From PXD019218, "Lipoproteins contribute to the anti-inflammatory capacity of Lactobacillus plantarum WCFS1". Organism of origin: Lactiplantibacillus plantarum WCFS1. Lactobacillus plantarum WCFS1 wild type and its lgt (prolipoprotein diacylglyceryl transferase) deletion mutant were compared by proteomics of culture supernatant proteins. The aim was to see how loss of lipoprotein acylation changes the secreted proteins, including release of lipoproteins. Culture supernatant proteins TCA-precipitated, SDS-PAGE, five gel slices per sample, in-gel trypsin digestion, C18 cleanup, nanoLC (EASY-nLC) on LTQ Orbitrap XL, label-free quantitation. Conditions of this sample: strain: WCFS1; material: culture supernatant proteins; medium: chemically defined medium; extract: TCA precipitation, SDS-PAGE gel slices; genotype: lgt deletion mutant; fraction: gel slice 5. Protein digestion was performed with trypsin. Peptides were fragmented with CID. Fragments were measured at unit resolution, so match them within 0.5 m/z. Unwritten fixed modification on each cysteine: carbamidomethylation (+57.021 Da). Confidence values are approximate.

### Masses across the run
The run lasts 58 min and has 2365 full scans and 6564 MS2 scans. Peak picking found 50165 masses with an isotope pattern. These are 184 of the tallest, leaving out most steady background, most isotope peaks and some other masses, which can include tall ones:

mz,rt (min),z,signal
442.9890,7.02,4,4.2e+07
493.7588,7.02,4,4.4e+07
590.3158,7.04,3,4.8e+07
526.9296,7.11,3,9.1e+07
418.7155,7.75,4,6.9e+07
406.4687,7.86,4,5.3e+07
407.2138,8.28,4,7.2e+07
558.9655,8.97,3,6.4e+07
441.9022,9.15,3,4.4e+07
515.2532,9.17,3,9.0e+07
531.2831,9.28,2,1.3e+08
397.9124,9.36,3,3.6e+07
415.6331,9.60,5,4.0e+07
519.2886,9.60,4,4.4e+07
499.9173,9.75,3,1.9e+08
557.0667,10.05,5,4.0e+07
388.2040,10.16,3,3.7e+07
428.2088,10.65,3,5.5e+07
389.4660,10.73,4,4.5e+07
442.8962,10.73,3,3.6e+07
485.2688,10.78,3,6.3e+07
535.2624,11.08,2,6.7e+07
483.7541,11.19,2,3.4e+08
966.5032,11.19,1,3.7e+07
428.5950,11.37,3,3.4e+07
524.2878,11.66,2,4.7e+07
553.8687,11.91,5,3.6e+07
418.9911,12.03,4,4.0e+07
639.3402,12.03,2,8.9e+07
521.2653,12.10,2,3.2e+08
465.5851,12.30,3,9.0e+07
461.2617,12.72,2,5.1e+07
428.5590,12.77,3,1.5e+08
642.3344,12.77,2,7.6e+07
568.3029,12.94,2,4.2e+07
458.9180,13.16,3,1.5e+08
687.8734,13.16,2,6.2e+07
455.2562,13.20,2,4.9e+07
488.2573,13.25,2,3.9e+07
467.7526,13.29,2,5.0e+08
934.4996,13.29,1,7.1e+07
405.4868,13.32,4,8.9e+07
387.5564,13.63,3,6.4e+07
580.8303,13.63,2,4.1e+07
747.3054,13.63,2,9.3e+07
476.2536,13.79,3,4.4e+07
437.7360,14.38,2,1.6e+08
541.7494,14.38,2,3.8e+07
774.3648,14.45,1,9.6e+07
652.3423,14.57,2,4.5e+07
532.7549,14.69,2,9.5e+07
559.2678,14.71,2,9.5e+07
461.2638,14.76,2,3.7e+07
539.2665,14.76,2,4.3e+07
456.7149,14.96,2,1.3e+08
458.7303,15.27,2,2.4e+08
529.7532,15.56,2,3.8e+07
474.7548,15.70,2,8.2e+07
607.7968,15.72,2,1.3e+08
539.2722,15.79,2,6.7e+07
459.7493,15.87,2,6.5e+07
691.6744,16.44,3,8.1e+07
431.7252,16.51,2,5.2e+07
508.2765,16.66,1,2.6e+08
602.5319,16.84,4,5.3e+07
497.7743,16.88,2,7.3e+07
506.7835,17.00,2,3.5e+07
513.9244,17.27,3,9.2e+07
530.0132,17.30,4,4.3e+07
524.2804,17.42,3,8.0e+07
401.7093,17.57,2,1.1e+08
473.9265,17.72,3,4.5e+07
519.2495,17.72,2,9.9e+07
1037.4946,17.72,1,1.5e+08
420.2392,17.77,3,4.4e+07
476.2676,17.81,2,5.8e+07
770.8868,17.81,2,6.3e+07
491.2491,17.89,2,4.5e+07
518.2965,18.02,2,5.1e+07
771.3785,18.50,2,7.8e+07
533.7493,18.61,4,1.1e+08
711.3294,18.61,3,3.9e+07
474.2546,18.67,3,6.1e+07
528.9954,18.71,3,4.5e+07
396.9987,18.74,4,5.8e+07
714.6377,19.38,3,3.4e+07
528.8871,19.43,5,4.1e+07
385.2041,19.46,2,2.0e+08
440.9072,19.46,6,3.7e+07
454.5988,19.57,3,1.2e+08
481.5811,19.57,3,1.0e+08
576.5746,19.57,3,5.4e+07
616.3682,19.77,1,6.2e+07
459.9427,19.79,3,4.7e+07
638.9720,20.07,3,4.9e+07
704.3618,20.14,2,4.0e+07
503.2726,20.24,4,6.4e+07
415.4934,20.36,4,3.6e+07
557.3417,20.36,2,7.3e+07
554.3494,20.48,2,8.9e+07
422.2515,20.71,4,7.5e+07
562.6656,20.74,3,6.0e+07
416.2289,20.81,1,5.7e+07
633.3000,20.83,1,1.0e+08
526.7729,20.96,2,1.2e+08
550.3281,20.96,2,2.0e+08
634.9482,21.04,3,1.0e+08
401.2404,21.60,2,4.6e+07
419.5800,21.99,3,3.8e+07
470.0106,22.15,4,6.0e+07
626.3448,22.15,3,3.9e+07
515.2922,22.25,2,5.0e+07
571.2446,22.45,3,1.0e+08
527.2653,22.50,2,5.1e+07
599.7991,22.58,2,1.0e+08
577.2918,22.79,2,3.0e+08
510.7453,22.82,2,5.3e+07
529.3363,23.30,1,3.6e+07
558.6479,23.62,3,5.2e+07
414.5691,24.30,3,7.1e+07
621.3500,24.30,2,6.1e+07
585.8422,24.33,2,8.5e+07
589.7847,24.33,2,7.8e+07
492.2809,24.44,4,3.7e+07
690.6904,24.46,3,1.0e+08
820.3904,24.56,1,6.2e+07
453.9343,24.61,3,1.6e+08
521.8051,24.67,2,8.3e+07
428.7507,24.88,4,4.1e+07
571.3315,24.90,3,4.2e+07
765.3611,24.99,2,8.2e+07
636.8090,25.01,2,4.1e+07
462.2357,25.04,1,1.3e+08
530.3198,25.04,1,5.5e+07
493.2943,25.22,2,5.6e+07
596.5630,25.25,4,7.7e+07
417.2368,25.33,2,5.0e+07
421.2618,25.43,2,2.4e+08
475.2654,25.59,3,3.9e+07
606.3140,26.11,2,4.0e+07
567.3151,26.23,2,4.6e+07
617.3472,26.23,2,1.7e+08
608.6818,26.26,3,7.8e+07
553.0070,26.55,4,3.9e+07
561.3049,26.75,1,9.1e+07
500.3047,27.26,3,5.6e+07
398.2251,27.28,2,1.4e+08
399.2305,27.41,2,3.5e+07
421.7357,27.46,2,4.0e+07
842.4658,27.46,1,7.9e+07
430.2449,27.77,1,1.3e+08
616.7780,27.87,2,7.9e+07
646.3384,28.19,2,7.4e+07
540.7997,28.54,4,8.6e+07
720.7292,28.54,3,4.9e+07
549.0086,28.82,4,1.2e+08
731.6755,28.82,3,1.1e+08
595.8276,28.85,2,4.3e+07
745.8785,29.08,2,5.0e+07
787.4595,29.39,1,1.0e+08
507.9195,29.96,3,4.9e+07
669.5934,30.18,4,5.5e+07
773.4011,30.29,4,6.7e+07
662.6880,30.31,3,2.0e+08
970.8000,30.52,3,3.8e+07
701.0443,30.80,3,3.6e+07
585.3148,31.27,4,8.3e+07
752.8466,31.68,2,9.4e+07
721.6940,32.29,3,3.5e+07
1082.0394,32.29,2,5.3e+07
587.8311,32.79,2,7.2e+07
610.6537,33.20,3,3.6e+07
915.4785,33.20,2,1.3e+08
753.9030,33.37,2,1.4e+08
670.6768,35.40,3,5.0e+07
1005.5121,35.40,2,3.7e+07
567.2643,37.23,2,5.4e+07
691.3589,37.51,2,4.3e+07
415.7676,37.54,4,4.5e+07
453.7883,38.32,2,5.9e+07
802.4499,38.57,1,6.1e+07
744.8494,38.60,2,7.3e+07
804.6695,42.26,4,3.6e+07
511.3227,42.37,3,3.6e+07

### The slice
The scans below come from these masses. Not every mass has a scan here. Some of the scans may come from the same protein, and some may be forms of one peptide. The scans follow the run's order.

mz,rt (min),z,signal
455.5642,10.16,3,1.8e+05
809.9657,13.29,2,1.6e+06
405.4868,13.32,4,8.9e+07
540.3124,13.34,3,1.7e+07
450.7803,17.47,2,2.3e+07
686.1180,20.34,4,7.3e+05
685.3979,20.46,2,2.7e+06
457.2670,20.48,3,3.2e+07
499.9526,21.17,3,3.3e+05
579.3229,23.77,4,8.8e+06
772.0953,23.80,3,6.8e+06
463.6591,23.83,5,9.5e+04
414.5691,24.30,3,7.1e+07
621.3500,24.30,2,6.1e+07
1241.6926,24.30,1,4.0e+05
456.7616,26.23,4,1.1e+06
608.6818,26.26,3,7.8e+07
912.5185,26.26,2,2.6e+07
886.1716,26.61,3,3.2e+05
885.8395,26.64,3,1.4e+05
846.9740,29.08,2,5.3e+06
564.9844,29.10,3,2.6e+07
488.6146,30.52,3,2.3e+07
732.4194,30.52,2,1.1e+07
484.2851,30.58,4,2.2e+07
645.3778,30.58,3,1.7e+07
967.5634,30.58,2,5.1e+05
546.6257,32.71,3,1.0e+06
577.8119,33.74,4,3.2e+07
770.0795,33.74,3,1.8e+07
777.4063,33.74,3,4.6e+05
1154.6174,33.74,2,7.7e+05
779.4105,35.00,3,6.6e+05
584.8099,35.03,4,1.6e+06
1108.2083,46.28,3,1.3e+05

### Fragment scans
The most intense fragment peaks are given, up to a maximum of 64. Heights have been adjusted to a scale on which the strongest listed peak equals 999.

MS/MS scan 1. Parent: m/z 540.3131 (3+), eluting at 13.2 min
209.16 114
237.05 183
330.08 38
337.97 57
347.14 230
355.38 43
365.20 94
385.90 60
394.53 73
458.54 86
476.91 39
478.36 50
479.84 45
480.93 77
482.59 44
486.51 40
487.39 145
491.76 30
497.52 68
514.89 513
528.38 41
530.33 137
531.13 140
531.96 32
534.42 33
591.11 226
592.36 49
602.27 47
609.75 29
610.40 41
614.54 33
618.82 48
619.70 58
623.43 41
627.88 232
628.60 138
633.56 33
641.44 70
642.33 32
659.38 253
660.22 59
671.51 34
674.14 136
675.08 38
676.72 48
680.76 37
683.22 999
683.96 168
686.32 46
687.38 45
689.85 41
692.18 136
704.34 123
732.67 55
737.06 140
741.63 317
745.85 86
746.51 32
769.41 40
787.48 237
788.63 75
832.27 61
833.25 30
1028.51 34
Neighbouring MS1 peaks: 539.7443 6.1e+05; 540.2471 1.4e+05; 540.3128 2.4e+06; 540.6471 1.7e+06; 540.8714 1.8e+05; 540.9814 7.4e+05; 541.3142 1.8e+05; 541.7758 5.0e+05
Peak annotations:
| m/z | ion |
|---|---|
| 530.33 | y5 |
| 659.38 | y6 +E |
| 787.48 | y7 +K |
| 458.54 | y8^2+ +K |
| 514.89 | y9^2+ +L |
| 627.88 | y11^2+ +PE |
| 692.18 | y12^2+ +Q |
| 741.63 | y13^2+ +V |
| 237.05 | b2 +HV |
| 365.20 | b3 +Q |
| 704.34 | b6 +PEL |
| 480.93 | b8^2+ +KK |
| 623.43 | b11^2+ +EGV |
| 737.06 | b13^2+ +NL |
| 641.44 | y6-18 |
| 347.14 | b3-18 |
| 686.32 | b6-18 |
| 209.16 | a2 |
| 660.22 | y6 13C |
| 788.63 | y7 13C |
Sequences that fit:
1. HVQPELKKEGVNLK (99%)

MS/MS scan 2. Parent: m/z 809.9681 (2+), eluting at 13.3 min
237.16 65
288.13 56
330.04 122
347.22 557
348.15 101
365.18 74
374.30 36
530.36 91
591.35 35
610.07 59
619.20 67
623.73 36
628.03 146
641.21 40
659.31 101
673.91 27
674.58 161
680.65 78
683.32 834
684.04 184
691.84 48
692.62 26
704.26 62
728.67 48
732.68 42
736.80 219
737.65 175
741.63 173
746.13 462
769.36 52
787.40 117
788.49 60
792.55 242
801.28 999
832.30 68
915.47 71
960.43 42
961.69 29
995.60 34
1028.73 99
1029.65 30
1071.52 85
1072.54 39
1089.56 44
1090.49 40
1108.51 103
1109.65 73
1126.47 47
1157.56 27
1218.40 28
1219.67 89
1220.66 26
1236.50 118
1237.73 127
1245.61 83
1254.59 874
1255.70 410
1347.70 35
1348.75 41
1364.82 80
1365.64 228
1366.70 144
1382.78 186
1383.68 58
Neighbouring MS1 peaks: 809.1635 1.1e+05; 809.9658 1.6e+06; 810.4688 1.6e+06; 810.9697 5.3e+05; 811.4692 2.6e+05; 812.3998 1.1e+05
Same neutral mass as scan 1, at another charge and at about the same time. Shared peaks include scan 1's b6, b13^2+, y5, y6, y7, y11^2+, y12^2+ and y13^2+.
Peak annotations:
| m/z | ion |
|---|---|
| 374.30 | y3 +NLK |
| 530.36 | y5 +GV |
| 659.31 | y6 +E |
| 787.40 | y7 +K |
| 915.47 | y8 +K |
| 1028.73 | y9 +L |
| 1157.56 | y10 +E |
| 1254.59 | y11 +P |
| 628.03 | y11^2+ |
| 1382.78 | y12 +Q |
| 691.84 | y12^2+ |
| 741.63 | y13^2+ +V |
| 237.16 | b2 +HV |
| 365.18 | b3 +Q |
| 591.35 | b5 +PE |
| 704.26 | b6 +L |
| 832.30 | b7 +K |
| 960.43 | b8 +K |
| 1089.56 | b9 +E |
| 1245.61 | b11 +GV |
| 736.80 | b13^2+ +NL |
| 641.21 | y6-18 |
| 769.36 | y7-18 |
| 1237.73 | y11-17 |
| 1364.82 | y12-18 |
| 1365.64 | y12-17 |
| 347.22 | b3-18 |
| 1071.52 | b9-18 |
| 801.28 | prec-18^2+ |
| 788.49 | y7 13C |
| 1029.65 | y9 13C |
| 1255.70 | y11 13C |
| 1366.70 | y12-17 13C |
| 1383.68 | y12 13C |
Sequences that fit:
1. HVQPELKKEGVNLK (99%)

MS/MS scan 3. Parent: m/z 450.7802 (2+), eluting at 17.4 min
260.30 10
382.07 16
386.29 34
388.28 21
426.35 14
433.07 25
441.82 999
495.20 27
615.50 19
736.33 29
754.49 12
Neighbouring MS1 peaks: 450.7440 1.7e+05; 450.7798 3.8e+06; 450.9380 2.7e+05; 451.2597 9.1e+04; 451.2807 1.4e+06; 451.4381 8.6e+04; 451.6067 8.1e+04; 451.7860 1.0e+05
Peak annotations:
| m/z | ion |
|---|---|
| 260.30 | y2 +IK |
| 388.28 | y3 +K |
| 386.29 | y7^2+ |
| 495.20 | b5-18 |
| 736.33 | b7-18 |
| 441.82 | prec-18^2+ |
Sequences that fit:
1. EGVNLKIK (99%)

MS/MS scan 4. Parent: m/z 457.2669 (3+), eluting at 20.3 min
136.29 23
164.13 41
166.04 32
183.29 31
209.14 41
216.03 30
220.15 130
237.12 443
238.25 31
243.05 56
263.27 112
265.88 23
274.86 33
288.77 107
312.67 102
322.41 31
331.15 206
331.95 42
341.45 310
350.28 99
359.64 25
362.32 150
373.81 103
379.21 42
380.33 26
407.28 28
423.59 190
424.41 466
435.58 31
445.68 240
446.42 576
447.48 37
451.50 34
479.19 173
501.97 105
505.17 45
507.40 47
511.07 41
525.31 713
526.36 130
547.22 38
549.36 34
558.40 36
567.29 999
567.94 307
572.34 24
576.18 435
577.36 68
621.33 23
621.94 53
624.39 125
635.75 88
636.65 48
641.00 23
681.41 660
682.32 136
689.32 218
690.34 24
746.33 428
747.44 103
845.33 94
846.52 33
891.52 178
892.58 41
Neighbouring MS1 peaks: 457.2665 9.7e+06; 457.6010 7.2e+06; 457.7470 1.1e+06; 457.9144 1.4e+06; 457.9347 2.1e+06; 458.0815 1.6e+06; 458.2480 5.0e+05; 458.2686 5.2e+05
Peak annotations:
| m/z | ion |
|---|---|
| 362.32 | y3 +SKK |
| 525.31 | y4 +Y |
| 263.27 | y4^2+ |
| 624.39 | y5 +V |
| 312.67 | y5^2+ |
| 681.41 | y6 +G |
| 341.45 | y6^2+ |
| 891.52 | y8 +PI |
| 446.42 | y8^2+ |
| 567.29 | y10^2+ +LE |
| 635.75 | y11^2+ +H |
| 424.41 | y11^3+ |
| 237.12 | b2 +VH |
| 350.28 | b3 +L |
| 479.19 | b4 +E |
| 576.18 | b5 +P |
| 288.77 | b5^2+ |
| 689.32 | b6 +I |
| 746.33 | b7 +G |
| 373.81 | b7^2+ |
| 845.33 | b8 +V |
| 423.59 | b8^2+ |
| 501.97 | y9-18^2+ |
| 220.15 | b2-17 |
| 209.14 | a2 |
| 526.36 | y4 13C |
| 577.36 | b5 13C |
| 682.32 | y6 13C |
| 690.34 | b6 13C |
| 747.44 | b7 13C |
| 846.52 | b8 13C |
| 892.58 | y8 13C |
Sequences that fit:
1. VHLEPIGVYSKK (99%)

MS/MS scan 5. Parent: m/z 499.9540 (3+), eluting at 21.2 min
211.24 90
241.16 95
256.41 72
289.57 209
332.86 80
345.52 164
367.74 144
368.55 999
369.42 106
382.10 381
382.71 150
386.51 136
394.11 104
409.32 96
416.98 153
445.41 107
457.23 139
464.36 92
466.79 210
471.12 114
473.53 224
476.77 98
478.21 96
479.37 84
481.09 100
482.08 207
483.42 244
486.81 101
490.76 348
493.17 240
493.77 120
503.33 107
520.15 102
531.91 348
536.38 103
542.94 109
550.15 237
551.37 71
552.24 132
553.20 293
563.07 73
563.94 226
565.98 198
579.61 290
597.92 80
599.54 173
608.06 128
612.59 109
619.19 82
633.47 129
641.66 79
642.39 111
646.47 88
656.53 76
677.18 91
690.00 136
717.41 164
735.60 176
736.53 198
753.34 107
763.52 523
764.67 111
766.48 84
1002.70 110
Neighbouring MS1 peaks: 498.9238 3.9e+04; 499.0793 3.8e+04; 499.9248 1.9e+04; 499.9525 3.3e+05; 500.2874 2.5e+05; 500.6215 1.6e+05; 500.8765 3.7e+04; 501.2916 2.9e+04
Peak annotations:
| m/z | ion |
|---|---|
| 553.20 | y5 |
| 763.52 | y7 +PI |
| 382.10 | y7^2+ |
| 503.33 | y9^2+ +LE |
| 735.60 | b7 |
| 368.55 | b7^2+ |
| 416.98 | b8^2+ +P |
| 473.53 | b9^2+ +I |
| 1002.70 | b10 +G |
| 478.21 | y4-18 |
| 563.07 | y10-18^2+ |
| 764.67 | y7 13C |
Sequences that fit:
1. AGKVHLEPIGVYSK (70%)
2. anything else (30%)

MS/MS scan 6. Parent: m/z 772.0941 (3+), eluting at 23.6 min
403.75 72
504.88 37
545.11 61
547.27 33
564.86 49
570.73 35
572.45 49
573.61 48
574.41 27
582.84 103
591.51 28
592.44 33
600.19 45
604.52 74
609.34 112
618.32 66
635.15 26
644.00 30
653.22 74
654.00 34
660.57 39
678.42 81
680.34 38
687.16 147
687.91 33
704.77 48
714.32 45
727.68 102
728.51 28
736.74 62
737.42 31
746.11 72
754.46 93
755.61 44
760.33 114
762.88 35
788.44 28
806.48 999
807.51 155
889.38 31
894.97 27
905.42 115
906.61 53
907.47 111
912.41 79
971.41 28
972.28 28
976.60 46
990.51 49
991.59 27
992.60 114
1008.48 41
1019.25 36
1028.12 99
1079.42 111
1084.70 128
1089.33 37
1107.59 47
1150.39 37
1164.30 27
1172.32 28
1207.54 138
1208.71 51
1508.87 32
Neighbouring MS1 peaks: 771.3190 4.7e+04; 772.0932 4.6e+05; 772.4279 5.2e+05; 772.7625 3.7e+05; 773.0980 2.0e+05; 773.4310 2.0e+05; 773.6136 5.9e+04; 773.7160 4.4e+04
Peak annotations:
| m/z | ion |
|---|---|
| 572.45 | y5 |
| 806.48 | y7 +PH |
| 905.42 | y8 +V |
| 992.60 | y9 +S |
| 1079.42 | y10 +S |
| 1207.54 | y12 +GA |
| 604.52 | y12^2+ |
| 912.41 | y18^2+ |
| 976.60 | y19^2+ +K |
| 1008.48 | b10 |
| 504.88 | b10^2+ |
| 1107.59 | b11 +V |
| 582.84 | b12^2+ +G |
| 618.32 | b13^2+ +A |
| 1508.87 | b16 +SSV |
| 971.41 | b20^2+ |
| 1028.12 | b21^2+ +I |
| 1084.70 | b22^2+ +L |
| 788.44 | y7-18 |
| 889.38 | b9-18 |
| 990.51 | b10-18 |
| 609.34 | b13-18^2+ |
| 907.47 | b9 or b19^2+ |
| 807.51 | y7 13C |
| 906.61 | y8 13C |
| 991.59 | b10-18 13C |
| 1208.71 | y12 13C |
Sequences that fit:
1. SSSTKTTTITVGASSVPHAQILK (99%)

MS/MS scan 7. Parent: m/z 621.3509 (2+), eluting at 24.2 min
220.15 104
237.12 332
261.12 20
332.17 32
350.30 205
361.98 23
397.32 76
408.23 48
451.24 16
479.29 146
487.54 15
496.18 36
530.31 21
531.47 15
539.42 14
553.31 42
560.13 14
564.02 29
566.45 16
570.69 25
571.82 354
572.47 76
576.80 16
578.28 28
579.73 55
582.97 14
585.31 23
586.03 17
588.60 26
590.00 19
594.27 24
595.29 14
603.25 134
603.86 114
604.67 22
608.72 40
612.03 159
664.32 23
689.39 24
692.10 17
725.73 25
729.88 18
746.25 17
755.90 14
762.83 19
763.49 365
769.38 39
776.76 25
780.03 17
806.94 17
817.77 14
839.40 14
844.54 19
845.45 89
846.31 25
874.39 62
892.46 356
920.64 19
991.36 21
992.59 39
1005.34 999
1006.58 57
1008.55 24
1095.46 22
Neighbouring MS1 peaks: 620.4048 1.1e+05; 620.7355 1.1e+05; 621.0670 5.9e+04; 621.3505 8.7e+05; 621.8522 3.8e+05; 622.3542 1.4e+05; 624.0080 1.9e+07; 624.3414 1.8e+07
Relative to scan 4, this peptide measures about 128.09 Da lighter. Shared peaks include scan 4's b2, b3, b4, b6 and b8. Shifted by that mass, divided by the ion's charge: that scan's y4 to 397.32 (y3 here), y5 to 496.18 (y4 here), y6 to 553.31 (y5 here), y8 to 763.49 (y7 here), y11^2+ to 571.82 (y10^2+ here).
Peak annotations:
| m/z | ion |
|---|---|
| 397.32 | y3 +YSK |
| 496.18 | y4 +V |
| 553.31 | y5 +G |
| 763.49 | y7 +PI |
| 892.46 | y8 +E |
| 1005.34 | y9 +L |
| 571.82 | y10^2+ +H |
| 237.12 | b2 +VH |
| 350.30 | b3 +L |
| 479.29 | b4 +E |
| 689.39 | b6 +PI |
| 845.45 | b8 +GV |
| 1008.55 | b9 +Y |
| 1095.46 | b10 +S |
| 874.39 | y8-18 |
| 220.15 | b2-17 |
| 332.17 | b3-18 |
| 612.03 | prec-18^2+ |
| 846.31 | b8 13C |
Sequences that fit:
1. VHLEPIGVYSK (99%)

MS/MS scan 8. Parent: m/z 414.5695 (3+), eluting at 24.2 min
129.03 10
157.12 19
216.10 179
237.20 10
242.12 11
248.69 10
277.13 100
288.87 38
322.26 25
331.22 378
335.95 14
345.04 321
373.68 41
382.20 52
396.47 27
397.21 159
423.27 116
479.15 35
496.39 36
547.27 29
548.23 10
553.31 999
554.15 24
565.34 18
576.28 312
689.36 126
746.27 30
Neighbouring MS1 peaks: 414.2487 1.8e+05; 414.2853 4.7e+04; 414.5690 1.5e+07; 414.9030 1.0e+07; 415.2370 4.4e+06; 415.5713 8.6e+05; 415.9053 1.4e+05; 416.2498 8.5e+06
Same neutral mass as scan 7, in a different charge state and at about the same time. Shared peaks include that scan's b6, y3 and y5.
Peak annotations:
| m/z | ion |
|---|---|
| 397.21 | y3 +YSK |
| 553.31 | y5 +GV |
| 277.13 | y5^2+ |
| 382.20 | y7^2+ +PI |
| 576.28 | b5 |
| 288.87 | b5^2+ |
| 689.36 | b6 +I |
| 345.04 | b6^2+ |
| 423.27 | b8^2+ +GV |
| 216.10 | y2-18 |
| 322.26 | a3 |
| 554.15 | y5 13C |
Sequences that fit:
1. VHLEPIGVYSK (99%)

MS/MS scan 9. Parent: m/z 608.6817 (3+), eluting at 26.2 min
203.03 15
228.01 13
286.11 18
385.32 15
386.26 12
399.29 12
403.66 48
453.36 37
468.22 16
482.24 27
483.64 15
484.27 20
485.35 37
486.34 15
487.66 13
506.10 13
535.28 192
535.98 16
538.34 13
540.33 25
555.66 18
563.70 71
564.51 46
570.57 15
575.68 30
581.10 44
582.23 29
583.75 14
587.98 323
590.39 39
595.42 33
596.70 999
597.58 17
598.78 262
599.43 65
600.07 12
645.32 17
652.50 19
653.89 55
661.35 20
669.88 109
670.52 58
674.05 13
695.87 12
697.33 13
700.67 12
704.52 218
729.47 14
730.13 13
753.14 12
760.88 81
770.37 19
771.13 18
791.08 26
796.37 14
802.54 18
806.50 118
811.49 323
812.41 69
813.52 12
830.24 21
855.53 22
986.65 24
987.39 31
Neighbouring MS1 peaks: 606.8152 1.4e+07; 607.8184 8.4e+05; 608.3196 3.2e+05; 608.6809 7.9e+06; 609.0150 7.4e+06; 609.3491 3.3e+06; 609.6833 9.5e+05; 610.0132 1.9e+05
Peak annotations:
| m/z | ion |
|---|---|
| 806.50 | y7 |
| 453.36 | y8^2+ +V |
| 540.33 | y10^2+ +SS |
| 704.52 | y14^2+ |
| 760.88 | y15^2+ +I |
| 811.49 | y16^2+ +T |
| 595.42 | y12-18^2+ |
| 535.28 | y16-18^3+ |
| 599.43 | b6-18 |
Sequences that fit:
1. TTTITVGASSVPHAQILK (90%)

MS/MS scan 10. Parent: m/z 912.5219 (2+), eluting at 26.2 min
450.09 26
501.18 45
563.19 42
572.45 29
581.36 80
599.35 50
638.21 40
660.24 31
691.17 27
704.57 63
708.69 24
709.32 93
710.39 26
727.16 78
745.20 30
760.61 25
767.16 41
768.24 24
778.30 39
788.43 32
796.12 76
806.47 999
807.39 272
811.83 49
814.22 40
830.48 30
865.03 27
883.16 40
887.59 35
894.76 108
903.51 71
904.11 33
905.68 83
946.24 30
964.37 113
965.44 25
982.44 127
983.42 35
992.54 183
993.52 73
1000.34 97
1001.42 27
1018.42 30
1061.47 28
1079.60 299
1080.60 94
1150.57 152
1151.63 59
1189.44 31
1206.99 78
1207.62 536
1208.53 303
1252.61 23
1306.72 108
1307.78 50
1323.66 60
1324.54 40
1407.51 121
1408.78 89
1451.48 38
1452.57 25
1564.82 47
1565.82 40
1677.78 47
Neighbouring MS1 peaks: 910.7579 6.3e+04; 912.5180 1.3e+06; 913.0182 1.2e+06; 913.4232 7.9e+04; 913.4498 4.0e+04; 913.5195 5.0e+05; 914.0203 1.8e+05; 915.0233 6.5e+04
Relative to scan 6, this peptide measures about 490.23 Da lighter. The peaks in common include scan 6's y5, y7, y8, y9, y10 and y12. Moved by the same mass: scan 6's b16 to 1018.42 (b11 here).
Peak annotations:
| m/z | ion |
|---|---|
| 572.45 | y5 |
| 709.32 | y6 +H |
| 806.47 | y7 +P |
| 905.68 | y8 +V |
| 992.54 | y9 +S |
| 1079.60 | y10 +S |
| 1150.57 | y11 +A |
| 1207.62 | y12 +G |
| 1306.72 | y13 +V |
| 704.57 | y14^2+ +T |
| 1018.42 | b11 |
| 1252.61 | b13 +PH |
| 1323.66 | b14 +A |
| 1564.82 | b16 +QI |
| 1677.78 | b17 +L |
| 788.43 | y7-18 |
| 887.59 | y8-18 |
| 599.35 | b6-18 |
| 903.51 | prec-18^2+ |
| 710.39 | y6 13C |
| 807.39 | y7 13C |
| 993.52 | y9 13C |
| 1080.60 | y10 13C |
| 1151.63 | y11 13C |
| 1208.53 | y12 13C |
| 1307.78 | y13 13C |
| 1324.54 | b14 13C |
| 1565.82 | b16 13C |
Sequences that fit:
1. TTTITVGASSVPHAQILK (99%)

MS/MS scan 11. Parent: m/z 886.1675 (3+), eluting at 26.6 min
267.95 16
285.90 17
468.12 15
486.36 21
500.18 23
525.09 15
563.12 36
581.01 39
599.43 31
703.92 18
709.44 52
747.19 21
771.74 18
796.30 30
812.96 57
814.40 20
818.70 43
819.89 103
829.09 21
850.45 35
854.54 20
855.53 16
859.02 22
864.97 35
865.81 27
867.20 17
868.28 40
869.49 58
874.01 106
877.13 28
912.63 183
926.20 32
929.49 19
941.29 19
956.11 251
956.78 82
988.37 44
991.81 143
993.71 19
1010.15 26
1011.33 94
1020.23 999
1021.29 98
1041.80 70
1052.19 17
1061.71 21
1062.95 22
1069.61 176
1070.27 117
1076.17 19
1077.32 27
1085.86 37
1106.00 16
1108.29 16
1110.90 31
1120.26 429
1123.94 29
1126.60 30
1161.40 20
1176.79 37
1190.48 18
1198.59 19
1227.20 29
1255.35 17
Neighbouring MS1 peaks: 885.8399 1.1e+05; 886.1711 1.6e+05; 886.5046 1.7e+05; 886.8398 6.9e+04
Peak annotations:
| m/z | ion |
|---|---|
| 486.36 | y4 |
| 850.45 | y7 +HVQ |
| 819.89 | y14^2+ |
| 912.63 | y16^2+ +SV |
| 956.11 | y17^2+ +S |
| 991.81 | y18^2+ +A |
| 1020.23 | y19^2+ +G |
| 1069.61 | y20^2+ +V |
| 1120.26 | y21^2+ +T |
| 1176.79 | y22^2+ +I |
| 1227.20 | y23^2+ +T |
| 1085.86 | b21^2+ |
| 1011.33 | y19-18^2+ |
| 500.18 | b5-18 |
| 599.43 | b6-18 |
Sequences that fit:
1. TTTITVGASSVPHAQILKHVQPELK with an M+1 precursor (99%)

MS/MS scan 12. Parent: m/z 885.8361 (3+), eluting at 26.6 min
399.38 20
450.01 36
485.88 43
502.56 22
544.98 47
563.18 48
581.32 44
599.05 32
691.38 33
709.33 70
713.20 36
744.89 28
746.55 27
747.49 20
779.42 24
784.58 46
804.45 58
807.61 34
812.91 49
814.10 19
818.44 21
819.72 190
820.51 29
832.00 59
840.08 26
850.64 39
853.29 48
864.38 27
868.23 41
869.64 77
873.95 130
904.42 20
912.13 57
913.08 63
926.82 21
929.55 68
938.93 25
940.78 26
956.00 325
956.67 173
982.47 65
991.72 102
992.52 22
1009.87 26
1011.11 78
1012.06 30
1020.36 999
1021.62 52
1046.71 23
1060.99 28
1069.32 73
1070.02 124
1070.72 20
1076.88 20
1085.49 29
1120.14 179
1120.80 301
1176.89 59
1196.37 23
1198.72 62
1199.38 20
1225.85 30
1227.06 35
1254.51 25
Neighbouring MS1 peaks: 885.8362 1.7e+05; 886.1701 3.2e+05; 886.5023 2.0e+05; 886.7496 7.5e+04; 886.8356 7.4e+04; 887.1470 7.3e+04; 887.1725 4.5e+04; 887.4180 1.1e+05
Relative to scan 9, the neutral mass is about 831.46 Da heavier. Moved by the same mass, divided by the ion's charge: that scan's y10^2+ to 956.00 (y17^2+ here), y14^2+ to 1120.14 (y21^2+ here), y15^2+ to 1176.89 (y22^2+ here).
Peak annotations:
| m/z | ion |
|---|---|
| 819.72 | y14^2+ |
| 956.00 | y17^2+ +SSV |
| 991.72 | y18^2+ +A |
| 1020.36 | y19^2+ +G |
| 1070.02 | y20^2+ +V |
| 1120.14 | y21^2+ +T |
| 1176.89 | y22^2+ +I |
| 1021.62 | b20^2+ |
| 1198.72 | b23^2+ +QPE |
Sequences that fit:
1. TTTITVGASSVPHAQILKHVQPELK (99%)

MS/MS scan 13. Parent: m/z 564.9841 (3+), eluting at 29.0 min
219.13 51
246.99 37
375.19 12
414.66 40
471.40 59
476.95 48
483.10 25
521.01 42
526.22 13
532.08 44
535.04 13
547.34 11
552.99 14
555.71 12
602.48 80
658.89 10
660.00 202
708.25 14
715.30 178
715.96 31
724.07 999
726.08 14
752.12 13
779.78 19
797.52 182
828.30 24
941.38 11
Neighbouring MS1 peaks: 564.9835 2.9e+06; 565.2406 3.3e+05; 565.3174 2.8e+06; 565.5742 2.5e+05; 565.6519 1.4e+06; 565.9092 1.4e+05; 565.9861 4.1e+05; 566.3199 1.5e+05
Peak annotations:
| m/z | ion |
|---|---|
| 828.30 | y8 |
| 414.66 | y8^2+ |
| 941.38 | y9 +L |
| 471.40 | y9^2+ |
| 521.01 | y10^2+ +V |
| 660.00 | y12^2+ +DY |
| 724.07 | y13^2+ +Q |
| 483.10 | y13^3+ |
| 797.52 | y14^2+ +F |
| 532.08 | y14^3+ |
| 246.99 | b2 +VF |
| 219.13 | a2 |
| 602.48 | y11^2+ or b10^2+ |
| 715.30 | y13-17^2+ or y13-18^2+ |
Sequences that fit:
1. VFQDYVLPNKALASK (99%)

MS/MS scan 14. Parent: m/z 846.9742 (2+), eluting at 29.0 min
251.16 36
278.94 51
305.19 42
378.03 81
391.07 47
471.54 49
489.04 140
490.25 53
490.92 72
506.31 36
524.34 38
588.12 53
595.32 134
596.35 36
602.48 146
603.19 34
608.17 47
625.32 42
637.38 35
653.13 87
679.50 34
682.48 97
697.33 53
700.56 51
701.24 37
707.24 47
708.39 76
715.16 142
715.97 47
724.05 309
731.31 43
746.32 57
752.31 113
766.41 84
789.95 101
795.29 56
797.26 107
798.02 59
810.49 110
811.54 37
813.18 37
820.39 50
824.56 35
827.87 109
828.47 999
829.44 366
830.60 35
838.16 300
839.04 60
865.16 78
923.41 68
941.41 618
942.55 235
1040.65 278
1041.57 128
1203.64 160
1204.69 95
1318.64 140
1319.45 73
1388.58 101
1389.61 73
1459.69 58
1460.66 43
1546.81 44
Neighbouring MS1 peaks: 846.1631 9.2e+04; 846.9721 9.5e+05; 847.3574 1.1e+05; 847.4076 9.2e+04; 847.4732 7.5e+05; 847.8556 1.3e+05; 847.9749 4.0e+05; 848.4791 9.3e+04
Same neutral mass as scan 13, in a different charge state and at about the same time. The peaks in common include that scan's y8, y9, y13^2+ and y14^2+.
Peak annotations:
| m/z | ion |
|---|---|
| 305.19 | y3 +ASK |
| 489.04 | y5 +AL |
| 731.31 | y7 +NK |
| 828.47 | y8 +P |
| 941.41 | y9 +L |
| 1040.65 | y10 +V |
| 1203.64 | y11 +Y |
| 602.48 | y11^2+ |
| 1318.64 | y12 +D |
| 724.05 | y13^2+ +Q |
| 797.26 | y14^2+ +F |
| 653.13 | b5 |
| 752.31 | b6 +V |
| 1388.58 | b12 |
| 1459.69 | b13 +A |
| 1546.81 | b14 +S |
| 810.49 | y8-18 |
| 923.41 | y9-18 |
| 625.32 | a5 |
| 838.16 | prec-18^2+ |
| 829.44 | y8 13C |
| 942.55 | y9 13C |
| 1041.57 | y10 13C |
| 1319.45 | y12 13C |
| 1389.61 | b12 13C |
| 1460.66 | b13 13C |
Sequences that fit:
1. VFQDYVLPNKALASK (99%)

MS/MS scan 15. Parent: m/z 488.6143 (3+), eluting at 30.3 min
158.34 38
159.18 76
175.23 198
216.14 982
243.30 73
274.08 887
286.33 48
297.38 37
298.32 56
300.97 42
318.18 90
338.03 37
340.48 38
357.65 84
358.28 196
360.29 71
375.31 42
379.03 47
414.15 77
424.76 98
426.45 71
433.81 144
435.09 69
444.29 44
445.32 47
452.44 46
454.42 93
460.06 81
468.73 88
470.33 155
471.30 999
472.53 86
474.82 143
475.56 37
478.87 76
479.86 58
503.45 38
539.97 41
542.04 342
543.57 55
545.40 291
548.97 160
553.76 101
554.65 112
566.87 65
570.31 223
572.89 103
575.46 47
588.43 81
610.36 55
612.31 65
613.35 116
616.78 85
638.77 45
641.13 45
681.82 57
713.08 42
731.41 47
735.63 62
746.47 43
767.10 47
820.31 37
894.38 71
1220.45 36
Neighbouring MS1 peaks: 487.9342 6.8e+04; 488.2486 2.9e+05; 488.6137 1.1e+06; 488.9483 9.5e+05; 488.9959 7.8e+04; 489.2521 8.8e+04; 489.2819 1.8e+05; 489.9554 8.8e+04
Peak annotations:
| m/z | ion |
|---|---|
| 358.28 | y3 +PNK |
| 471.30 | y4 +L |
| 570.31 | y5 +V |
| 424.76 | y7^2+ +DY |
| 731.41 | b6 |
| 894.38 | b7 +Y |
| 454.42 | y4-17 |
| 470.33 | b4-18 |
| 588.43 | a5 |
| 357.65 | b6-18^2+ or b6-17^2+ |
Sequences that fit:
1. IKVFQDYVLPNK (98%)

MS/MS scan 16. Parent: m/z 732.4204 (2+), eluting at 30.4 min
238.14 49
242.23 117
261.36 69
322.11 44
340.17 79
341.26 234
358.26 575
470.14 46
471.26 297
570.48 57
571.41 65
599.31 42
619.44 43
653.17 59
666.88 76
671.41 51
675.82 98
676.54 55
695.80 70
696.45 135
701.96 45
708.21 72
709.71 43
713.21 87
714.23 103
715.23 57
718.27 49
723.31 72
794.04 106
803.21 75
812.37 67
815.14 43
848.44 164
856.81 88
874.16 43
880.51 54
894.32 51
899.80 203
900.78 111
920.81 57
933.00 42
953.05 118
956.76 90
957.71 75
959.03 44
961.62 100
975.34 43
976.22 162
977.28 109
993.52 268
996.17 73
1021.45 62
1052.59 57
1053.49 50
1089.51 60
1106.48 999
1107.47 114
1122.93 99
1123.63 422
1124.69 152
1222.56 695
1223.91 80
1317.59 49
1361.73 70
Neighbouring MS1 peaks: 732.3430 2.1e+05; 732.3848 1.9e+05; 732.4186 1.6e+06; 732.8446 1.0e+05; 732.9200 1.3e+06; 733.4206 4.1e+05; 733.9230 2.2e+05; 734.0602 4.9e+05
The same neutral mass as scan 15, in a different charge state and at about the same time. Recurring here: scan 15's b7, y3 and y5.
Peak annotations:
| m/z | ion |
|---|---|
| 358.26 | y3 +PNK |
| 570.48 | y5 +VL |
| 848.44 | y7 +DY |
| 1123.63 | y9 +FQ |
| 1222.56 | y10 +V |
| 675.82 | y11^2+ +K |
| 242.23 | b2 +IK |
| 341.26 | b3 +V |
| 894.32 | b7 |
| 993.52 | b8 +V |
| 1106.48 | b9 +L |
| 1317.59 | b11 +PN |
| 340.17 | y3-18 |
| 599.31 | b5-17 |
| 713.21 | b6-18 |
| 714.23 | b6-17 |
| 1089.51 | b9-17 |
| 471.26 | y4 or b4-17 |
| 715.23 | b6-17 13C |
| 1107.47 | b9 13C |
| 1124.69 | y9 13C |
Sequences that fit:
1. IKVFQDYVLPNK (99%)

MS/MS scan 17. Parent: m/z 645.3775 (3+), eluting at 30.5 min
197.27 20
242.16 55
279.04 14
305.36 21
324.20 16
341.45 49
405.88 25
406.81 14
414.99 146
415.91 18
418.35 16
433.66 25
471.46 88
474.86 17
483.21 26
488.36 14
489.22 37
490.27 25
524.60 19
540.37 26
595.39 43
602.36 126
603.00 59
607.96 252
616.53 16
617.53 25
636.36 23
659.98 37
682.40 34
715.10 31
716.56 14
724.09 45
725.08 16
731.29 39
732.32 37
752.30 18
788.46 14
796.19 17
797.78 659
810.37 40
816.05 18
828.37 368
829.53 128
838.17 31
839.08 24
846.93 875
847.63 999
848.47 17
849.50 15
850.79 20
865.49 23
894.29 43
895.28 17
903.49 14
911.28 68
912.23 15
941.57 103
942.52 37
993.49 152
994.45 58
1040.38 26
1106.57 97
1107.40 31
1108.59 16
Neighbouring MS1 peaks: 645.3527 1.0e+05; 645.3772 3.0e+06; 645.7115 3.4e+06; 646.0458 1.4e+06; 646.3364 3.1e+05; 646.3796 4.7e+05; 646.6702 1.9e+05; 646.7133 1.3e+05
Against scan 14, this peptide measures about 241.18 Da heavier. Recurring here: scan 14's y5, y8 and y9. Shifted by that mass: that scan's b6 to 993.49 (b8 here).
Peak annotations:
| m/z | ion |
|---|---|
| 489.22 | y5 |
| 617.53 | y6 +K |
| 828.37 | y8 +PN |
| 414.99 | y8^2+ |
| 941.57 | y9 +L |
| 471.46 | y9^2+ |
| 797.78 | y14^2+ |
| 846.93 | y15^2+ +V |
| 911.28 | y16^2+ +K |
| 607.96 | y16^3+ |
| 242.16 | b2 +IK |
| 993.49 | b8 |
| 1106.57 | b9 +L |
| 602.36 | y11^2+ or b10^2+ |
| 829.53 | y8 13C |
| 942.52 | y9 13C |
| 994.45 | b8 13C |
| 1107.40 | b9 13C |
Sequences that fit:
1. IKVFQDYVLPNKALASK (99%)

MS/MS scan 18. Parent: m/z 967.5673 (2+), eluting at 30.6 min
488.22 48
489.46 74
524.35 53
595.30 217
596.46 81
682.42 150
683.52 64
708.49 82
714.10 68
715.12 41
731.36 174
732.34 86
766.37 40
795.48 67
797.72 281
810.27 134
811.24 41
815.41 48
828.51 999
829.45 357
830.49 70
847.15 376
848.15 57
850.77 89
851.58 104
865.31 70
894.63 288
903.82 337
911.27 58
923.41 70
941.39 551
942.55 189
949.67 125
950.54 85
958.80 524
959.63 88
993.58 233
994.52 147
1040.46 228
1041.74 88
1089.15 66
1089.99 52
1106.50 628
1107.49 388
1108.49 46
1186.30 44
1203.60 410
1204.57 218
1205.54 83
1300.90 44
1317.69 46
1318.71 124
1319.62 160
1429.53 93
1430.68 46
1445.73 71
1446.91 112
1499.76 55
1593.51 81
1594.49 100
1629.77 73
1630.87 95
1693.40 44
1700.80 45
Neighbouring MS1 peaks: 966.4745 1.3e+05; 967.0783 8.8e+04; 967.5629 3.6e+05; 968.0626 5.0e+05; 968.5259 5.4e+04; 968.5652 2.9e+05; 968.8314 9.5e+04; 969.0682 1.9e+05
Same neutral mass as scan 17, at another charge and at about the same time. The peaks in common include scan 17's b8, b9, y5, y8, y9, y14^2+, y15^2+ and y16^2+.
Peak annotations:
| m/z | ion |
|---|---|
| 489.46 | y5 |
| 828.51 | y8 +PNK |
| 941.39 | y9 +L |
| 1040.46 | y10 +V |
| 1318.71 | y12 +DY |
| 1446.91 | y13 +Q |
| 797.72 | y14^2+ +F |
| 847.15 | y15^2+ +V |
| 911.27 | y16^2+ +K |
| 488.22 | b4 |
| 993.58 | b8 |
| 1106.50 | b9 +L |
| 1317.69 | b11 +PN |
| 1445.73 | b12 +K |
| 1629.77 | b14 +AL |
| 815.41 | b14^2+ |
| 1700.80 | b15 +A |
| 923.41 | y9-18 |
| 1499.76 | b13-17 |
| 731.36 | b6 or y7 |
| 894.63 | b7 or b16^2+ |
| 1203.60 | y11 or b10 |
| 958.80 | prec-18^2+ |
| 829.45 | y8 13C |
| 942.55 | y9 13C |
| 994.52 | b8 13C |
| 1107.49 | b9 13C |
Sequences that fit:
1. IKVFQDYVLPNKALASK (99%)

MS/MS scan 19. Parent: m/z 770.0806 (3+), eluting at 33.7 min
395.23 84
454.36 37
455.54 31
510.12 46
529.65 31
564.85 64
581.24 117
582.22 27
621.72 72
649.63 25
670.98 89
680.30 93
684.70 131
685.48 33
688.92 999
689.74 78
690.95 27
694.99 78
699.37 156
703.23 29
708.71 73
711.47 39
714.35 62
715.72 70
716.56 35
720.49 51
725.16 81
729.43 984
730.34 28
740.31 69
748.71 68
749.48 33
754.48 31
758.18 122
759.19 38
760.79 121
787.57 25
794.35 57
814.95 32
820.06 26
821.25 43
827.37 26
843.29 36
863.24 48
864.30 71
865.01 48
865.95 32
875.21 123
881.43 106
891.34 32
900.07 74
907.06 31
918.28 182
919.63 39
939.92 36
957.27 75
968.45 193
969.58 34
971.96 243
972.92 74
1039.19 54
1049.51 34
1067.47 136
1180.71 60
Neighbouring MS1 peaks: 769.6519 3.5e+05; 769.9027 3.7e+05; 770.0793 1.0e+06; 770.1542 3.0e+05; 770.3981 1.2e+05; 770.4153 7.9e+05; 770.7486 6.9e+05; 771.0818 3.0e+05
Peak annotations:
| m/z | ion |
|---|---|
| 395.23 | y3 +YGR |
| 581.24 | y5 +AD |
| 680.30 | y6 +V |
| 794.35 | y7 +N |
| 881.43 | y8 +S |
| 968.45 | y9 +S |
| 1067.47 | y10 +V |
| 1180.71 | y11 +L |
| 564.85 | b11^2+ |
| 670.98 | b13^2+ +LV |
| 714.35 | b14^2+ +S |
| 758.18 | b15^2+ +S |
| 814.95 | b16^2+ +N |
| 900.07 | b18^2+ +VA |
| 1039.19 | b20^2+ +DY |
| 1049.51 | y10-18 |
| 582.22 | y5 13C |
| 969.58 | y9 13C |
Sequences that fit:
1. SLKDLKDGATVLVSSNVADYGR (99%)

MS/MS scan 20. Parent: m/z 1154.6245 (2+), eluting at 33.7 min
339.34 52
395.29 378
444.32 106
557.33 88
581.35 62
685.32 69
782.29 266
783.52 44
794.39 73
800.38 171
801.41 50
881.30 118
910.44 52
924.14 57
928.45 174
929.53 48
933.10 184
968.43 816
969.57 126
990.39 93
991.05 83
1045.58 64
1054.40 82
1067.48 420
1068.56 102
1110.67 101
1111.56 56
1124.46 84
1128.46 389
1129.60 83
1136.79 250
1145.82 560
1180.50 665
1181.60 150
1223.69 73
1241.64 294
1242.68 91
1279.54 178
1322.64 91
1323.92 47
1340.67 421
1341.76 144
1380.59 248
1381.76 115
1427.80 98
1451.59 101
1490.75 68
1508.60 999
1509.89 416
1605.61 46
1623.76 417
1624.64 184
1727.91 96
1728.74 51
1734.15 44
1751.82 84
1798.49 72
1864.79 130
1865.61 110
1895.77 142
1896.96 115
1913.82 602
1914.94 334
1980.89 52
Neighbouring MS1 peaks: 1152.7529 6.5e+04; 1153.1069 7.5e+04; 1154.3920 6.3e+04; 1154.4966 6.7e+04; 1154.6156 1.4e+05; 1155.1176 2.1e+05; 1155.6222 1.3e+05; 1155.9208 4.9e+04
The same neutral mass as scan 19, at another charge and at about the same time. The peaks in common include scan 19's y3, y5, y7, y8, y9, y10 and y11.
Peak annotations:
| m/z | ion |
|---|---|
| 395.29 | y3 +YGR |
| 581.35 | y5 +AD |
| 794.39 | y7 +NV |
| 881.30 | y8 +S |
| 968.43 | y9 +S |
| 1067.48 | y10 +V |
| 1180.50 | y11 +L |
| 1279.54 | y12 +V |
| 1380.59 | y13 +T |
| 1451.59 | y14 +A |
| 1508.60 | y15 +G |
| 1623.76 | y16 +D |
| 1751.82 | y17 +K |
| 1864.79 | y18 +L |
| 933.10 | y18^2+ |
| 990.39 | y19^2+ +D |
| 1054.40 | y20^2+ +K |
| 444.32 | b4 |
| 557.33 | b5 +L |
| 685.32 | b6 +K |
| 800.38 | b7 +D |
| 928.45 | b9 +GA |
| 1128.46 | b11 +TV |
| 1241.64 | b12 +L |
| 1340.67 | b13 +V |
| 1427.80 | b14 +S |
| 1727.91 | b17 +SNV |
| 1913.82 | b19 +AD |
| 1490.75 | y15-18 |
| 1605.61 | y16-18 |
| 924.14 | y18-18^2+ |
| 1045.58 | y20-18^2+ |
| 782.29 | b7-18 |
| 910.44 | b9-18 |
| 1110.67 | b11-18 |
| 1223.69 | b12-18 |
| 1322.64 | b13-18 |
| 1895.77 | b19-18 |
| 1145.82 | prec-18^2+ |
| 801.41 | b7 13C |
| 929.53 | b9 13C |
| 969.57 | y9 13C |
| 1068.56 | y10 13C |
| 1129.60 | b11 13C |
| 1181.60 | y11 13C |
| 1242.68 | b12 13C |
| 1341.76 | b13 13C |
| 1381.76 | y13 13C |
| 1624.64 | y16 13C |
| 1728.74 | b17 13C |
| 1865.61 | y18 13C |
| 1914.94 | b19 13C |
Sequences that fit:
1. SLKDLKDGATVLVSSNVADYGR (99%)

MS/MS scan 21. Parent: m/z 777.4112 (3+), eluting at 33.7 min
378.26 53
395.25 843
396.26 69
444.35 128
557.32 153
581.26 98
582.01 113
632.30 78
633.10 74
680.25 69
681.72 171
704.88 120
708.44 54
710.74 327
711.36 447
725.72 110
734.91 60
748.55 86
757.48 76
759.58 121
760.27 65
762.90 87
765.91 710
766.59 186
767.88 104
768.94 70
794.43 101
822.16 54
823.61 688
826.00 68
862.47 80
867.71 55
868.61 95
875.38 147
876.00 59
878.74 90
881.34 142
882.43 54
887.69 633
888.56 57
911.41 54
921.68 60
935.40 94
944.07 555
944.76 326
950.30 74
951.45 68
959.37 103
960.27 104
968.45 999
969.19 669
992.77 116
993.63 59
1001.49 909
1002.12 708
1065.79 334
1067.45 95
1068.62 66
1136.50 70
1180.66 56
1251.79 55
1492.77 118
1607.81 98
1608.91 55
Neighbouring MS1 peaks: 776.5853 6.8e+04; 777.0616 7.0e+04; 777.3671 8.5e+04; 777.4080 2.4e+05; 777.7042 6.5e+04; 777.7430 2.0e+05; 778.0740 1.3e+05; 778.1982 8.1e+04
Relative to scan 20, the neutral mass is about 21.98 Da heavier. The peaks in common include scan 20's b5, y3, y5, y7, y8, y9, y10 and y11. Moved by the same mass, divided by the ion's charge: that scan's y18^2+ to 944.07, y19^2+ to 1001.49, y20^2+ to 1065.79.
Peak annotations:
| m/z | ion |
|---|---|
| 395.25 | y3 +YGR |
| 581.26 | y5 +AD |
| 680.25 | y6 +V |
| 794.43 | y7 +N |
| 881.34 | y8 +S |
| 968.45 | y9 +S |
| 1067.45 | y10 +V |
| 1180.66 | y11 +L |
| 823.61 | y16^2+ |
| 887.69 | y17^2+ +K |
| 944.07 | y18^2+ +L |
| 1001.49 | y19^2+ +D |
| 1065.79 | y20^2+ +K |
| 710.74 | y20^3+ |
| 748.55 | y21^3+ +L |
| 444.35 | b4 |
| 557.32 | b5 +L |
| 725.72 | b14^2+ |
| 826.00 | b16^2+ +SN |
| 875.38 | b17^2+ +V |
| 582.01 | y11-18^2+ |
| 862.47 | b8-17 |
| 681.72 | b13^2+ or y13-18^2+ |
| 396.26 | y3 13C |
| 882.43 | y8 13C |
| 1068.62 | y10 13C |
Sequences that fit:
1. SLKDLKDGATVLVSSNVADYGR plus a sodium ion in place of a proton (+21.982 Da), site not determined (90%)

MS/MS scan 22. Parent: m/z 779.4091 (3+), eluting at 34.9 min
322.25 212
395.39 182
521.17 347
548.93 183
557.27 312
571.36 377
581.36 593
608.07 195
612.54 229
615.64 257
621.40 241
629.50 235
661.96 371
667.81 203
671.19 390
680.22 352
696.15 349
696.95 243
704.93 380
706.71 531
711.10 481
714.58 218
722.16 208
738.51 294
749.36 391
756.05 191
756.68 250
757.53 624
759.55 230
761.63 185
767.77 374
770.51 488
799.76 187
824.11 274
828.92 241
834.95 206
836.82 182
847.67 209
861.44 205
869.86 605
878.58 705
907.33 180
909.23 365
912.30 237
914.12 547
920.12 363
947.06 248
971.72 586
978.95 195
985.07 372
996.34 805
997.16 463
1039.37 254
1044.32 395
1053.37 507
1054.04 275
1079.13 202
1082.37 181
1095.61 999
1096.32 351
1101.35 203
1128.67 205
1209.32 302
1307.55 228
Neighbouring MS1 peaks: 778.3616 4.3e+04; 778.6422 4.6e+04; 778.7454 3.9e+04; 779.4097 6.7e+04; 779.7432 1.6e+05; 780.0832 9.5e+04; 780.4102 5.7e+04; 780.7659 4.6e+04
Against scan 20, this peptide measures about 27.97 Da heavier. Shared peaks include that scan's b5, b11 and y5. Shifted by that mass, divided by the ion's charge: that scan's y8 to 909.23, y9 to 996.34, y10 to 1095.61, y12 to 1307.55, y18^2+ to 947.06.
Peak annotations:
| m/z | ion |
|---|---|
| 581.36 | y5 |
| 680.22 | y6 +V |
| 909.23 | y8 +S(+27.99)N |
| 996.34 | y9 +S |
| 1095.61 | y10 +V |
| 1307.55 | y12 +VL |
| 704.93 | y13^2+ +T |
| 947.06 | y18^2+ |
| 557.27 | b5 |
| 1128.67 | b11 |
| 621.40 | b12^2+ +L |
| 671.19 | b13^2+ +V |
| 714.58 | b14^2+ +S |
| 828.92 | b16^2+ +S(+27.99)N |
| 878.58 | b17^2+ +V |
| 914.12 | b18^2+ +A |
| 971.72 | b19^2+ +D |
| 1053.37 | b20^2+ +Y |
| 612.54 | b12-18^2+ |
| 997.16 | y9 13C |
Sequences that fit:
1. SLKDLKDGATVLVSS(+27.99)NVADYGR (85%)
2. anything else (15%)

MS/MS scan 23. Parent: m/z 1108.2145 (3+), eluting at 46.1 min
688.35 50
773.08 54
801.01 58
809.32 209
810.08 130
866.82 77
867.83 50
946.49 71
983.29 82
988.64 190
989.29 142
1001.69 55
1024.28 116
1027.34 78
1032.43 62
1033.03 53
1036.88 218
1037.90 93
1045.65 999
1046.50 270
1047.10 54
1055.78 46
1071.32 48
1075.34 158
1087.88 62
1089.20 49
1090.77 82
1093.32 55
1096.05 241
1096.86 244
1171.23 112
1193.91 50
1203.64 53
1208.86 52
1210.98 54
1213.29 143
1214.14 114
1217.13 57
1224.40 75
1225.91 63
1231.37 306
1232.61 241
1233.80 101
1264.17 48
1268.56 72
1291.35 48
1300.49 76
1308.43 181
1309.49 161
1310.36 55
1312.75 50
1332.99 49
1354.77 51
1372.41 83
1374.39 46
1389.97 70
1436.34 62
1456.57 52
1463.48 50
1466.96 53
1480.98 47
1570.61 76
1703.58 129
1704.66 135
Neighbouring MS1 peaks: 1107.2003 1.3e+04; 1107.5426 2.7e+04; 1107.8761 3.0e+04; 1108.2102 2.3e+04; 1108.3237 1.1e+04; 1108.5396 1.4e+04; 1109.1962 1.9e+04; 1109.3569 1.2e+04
Peak annotations:
| m/z | ion |
|---|---|
| 946.49 | y10 |
| 1075.34 | y11 +E |
| 809.32 | y15^2+ |
| 1045.65 | y19^2+ |
| 1308.43 | y23^2+ |
| 1231.37 | b10 |
| 1703.58 | b14 |
| 1213.29 | b10-18 |
| 1570.61 | b13-18 |
| 988.64 | y26^3+ or y18-17^2+ |
| 1036.88 | y19-17^2+ or y19-18^2+ |
| 1214.14 | b10-18 13C |
| 1704.66 | b14 13C |
Sequences that fit:
1. ELDANYFQHIPFLDNWNKENNGSLVSAGK with an M+2 precursor (70%)
2. ELDANYFQHIPFLDNWN(+0.98)KENNGSLVSAGK with an M+1 precursor (5%)
3. anything else (25%)
A deamidated peptide is hard to tell from a heavier isotope of the unmodified one.

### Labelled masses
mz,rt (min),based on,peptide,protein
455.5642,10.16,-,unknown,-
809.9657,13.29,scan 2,HVQPELKKEGVNLK,Lipoprotein (F9UQQ2)
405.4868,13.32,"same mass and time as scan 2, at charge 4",HVQPELKKEGVNLK,Lipoprotein (F9UQQ2)
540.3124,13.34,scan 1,HVQPELKKEGVNLK,Lipoprotein (F9UQQ2)
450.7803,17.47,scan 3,EGVNLKIK,Lipoprotein (F9UQQ2)
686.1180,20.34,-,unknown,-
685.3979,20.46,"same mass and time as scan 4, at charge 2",VHLEPIGVYSKK,Lipoprotein (F9UQQ2)
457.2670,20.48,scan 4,VHLEPIGVYSKK,Lipoprotein (F9UQQ2)
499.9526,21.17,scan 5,AGKVHLEPIGVYSK (uncertain),"Lipoprotein (F9UQQ2), if the peptide is right"
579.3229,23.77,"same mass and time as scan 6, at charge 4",SSSTKTTTITVGASSVPHAQILK,Lipoprotein (F9UQQ2)
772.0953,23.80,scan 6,SSSTKTTTITVGASSVPHAQILK,Lipoprotein (F9UQQ2)
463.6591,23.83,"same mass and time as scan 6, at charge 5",SSSTKTTTITVGASSVPHAQILK,Lipoprotein (F9UQQ2)
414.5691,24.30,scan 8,VHLEPIGVYSK,Lipoprotein (F9UQQ2)
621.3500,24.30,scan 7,VHLEPIGVYSK,Lipoprotein (F9UQQ2)
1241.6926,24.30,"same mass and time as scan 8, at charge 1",VHLEPIGVYSK,Lipoprotein (F9UQQ2)
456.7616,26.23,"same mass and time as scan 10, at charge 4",TTTITVGASSVPHAQILK,Lipoprotein (F9UQQ2)
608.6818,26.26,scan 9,TTTITVGASSVPHAQILK,Lipoprotein (F9UQQ2)
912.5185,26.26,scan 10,TTTITVGASSVPHAQILK,Lipoprotein (F9UQQ2)
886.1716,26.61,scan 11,TTTITVGASSVPHAQILKHVQPELK with an M+1 precursor,Lipoprotein (F9UQQ2)
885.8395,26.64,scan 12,TTTITVGASSVPHAQILKHVQPELK,Lipoprotein (F9UQQ2)
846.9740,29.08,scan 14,VFQDYVLPNKALASK,Lipoprotein (F9UQQ2)
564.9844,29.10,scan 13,VFQDYVLPNKALASK,Lipoprotein (F9UQQ2)
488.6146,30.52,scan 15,IKVFQDYVLPNK,Lipoprotein (F9UQQ2)
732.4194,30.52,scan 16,IKVFQDYVLPNK,Lipoprotein (F9UQQ2)
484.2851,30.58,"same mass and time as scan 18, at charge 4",IKVFQDYVLPNKALASK,Lipoprotein (F9UQQ2)
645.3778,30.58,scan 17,IKVFQDYVLPNKALASK,Lipoprotein (F9UQQ2)
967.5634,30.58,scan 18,IKVFQDYVLPNKALASK,Lipoprotein (F9UQQ2)
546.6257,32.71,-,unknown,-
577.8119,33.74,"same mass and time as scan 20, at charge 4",SLKDLKDGATVLVSSNVADYGR,Lipoprotein (F9UQQ2)
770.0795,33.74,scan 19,SLKDLKDGATVLVSSNVADYGR,Lipoprotein (F9UQQ2)
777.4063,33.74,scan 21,"SLKDLKDGATVLVSSNVADYGR and a sodium ion in place of a proton (+21.982 Da), position not fixed by the fragments",Lipoprotein (F9UQQ2)
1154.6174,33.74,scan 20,SLKDLKDGATVLVSSNVADYGR,Lipoprotein (F9UQQ2)
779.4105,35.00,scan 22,SLKDLKDGATVLVSS(+27.99)NVADYGR,Lipoprotein (F9UQQ2)
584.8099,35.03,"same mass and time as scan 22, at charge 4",SLKDLKDGATVLVSS(+27.99)NVADYGR,Lipoprotein (F9UQQ2)
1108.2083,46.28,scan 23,ELDANYFQHIPFLDNWNKENNGSLVSAGK with an M+2 precursor (uncertain),"Lipoprotein (F9UQQ2), if the peptide is right"

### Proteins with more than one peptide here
- Scans 1, 2, 3, 4, 6, 7, 8, 9, 10, 11, 12, 13, 14, 15, 16, 17, 18, 19, 20, 21 and 22: 11 peptides of Lipoprotein (lp_2350, F9UQQ2). These scans cover residues 25-78, 108-119 and 122-143 of its 274 residues. Scans 5 and 23 may belong here too.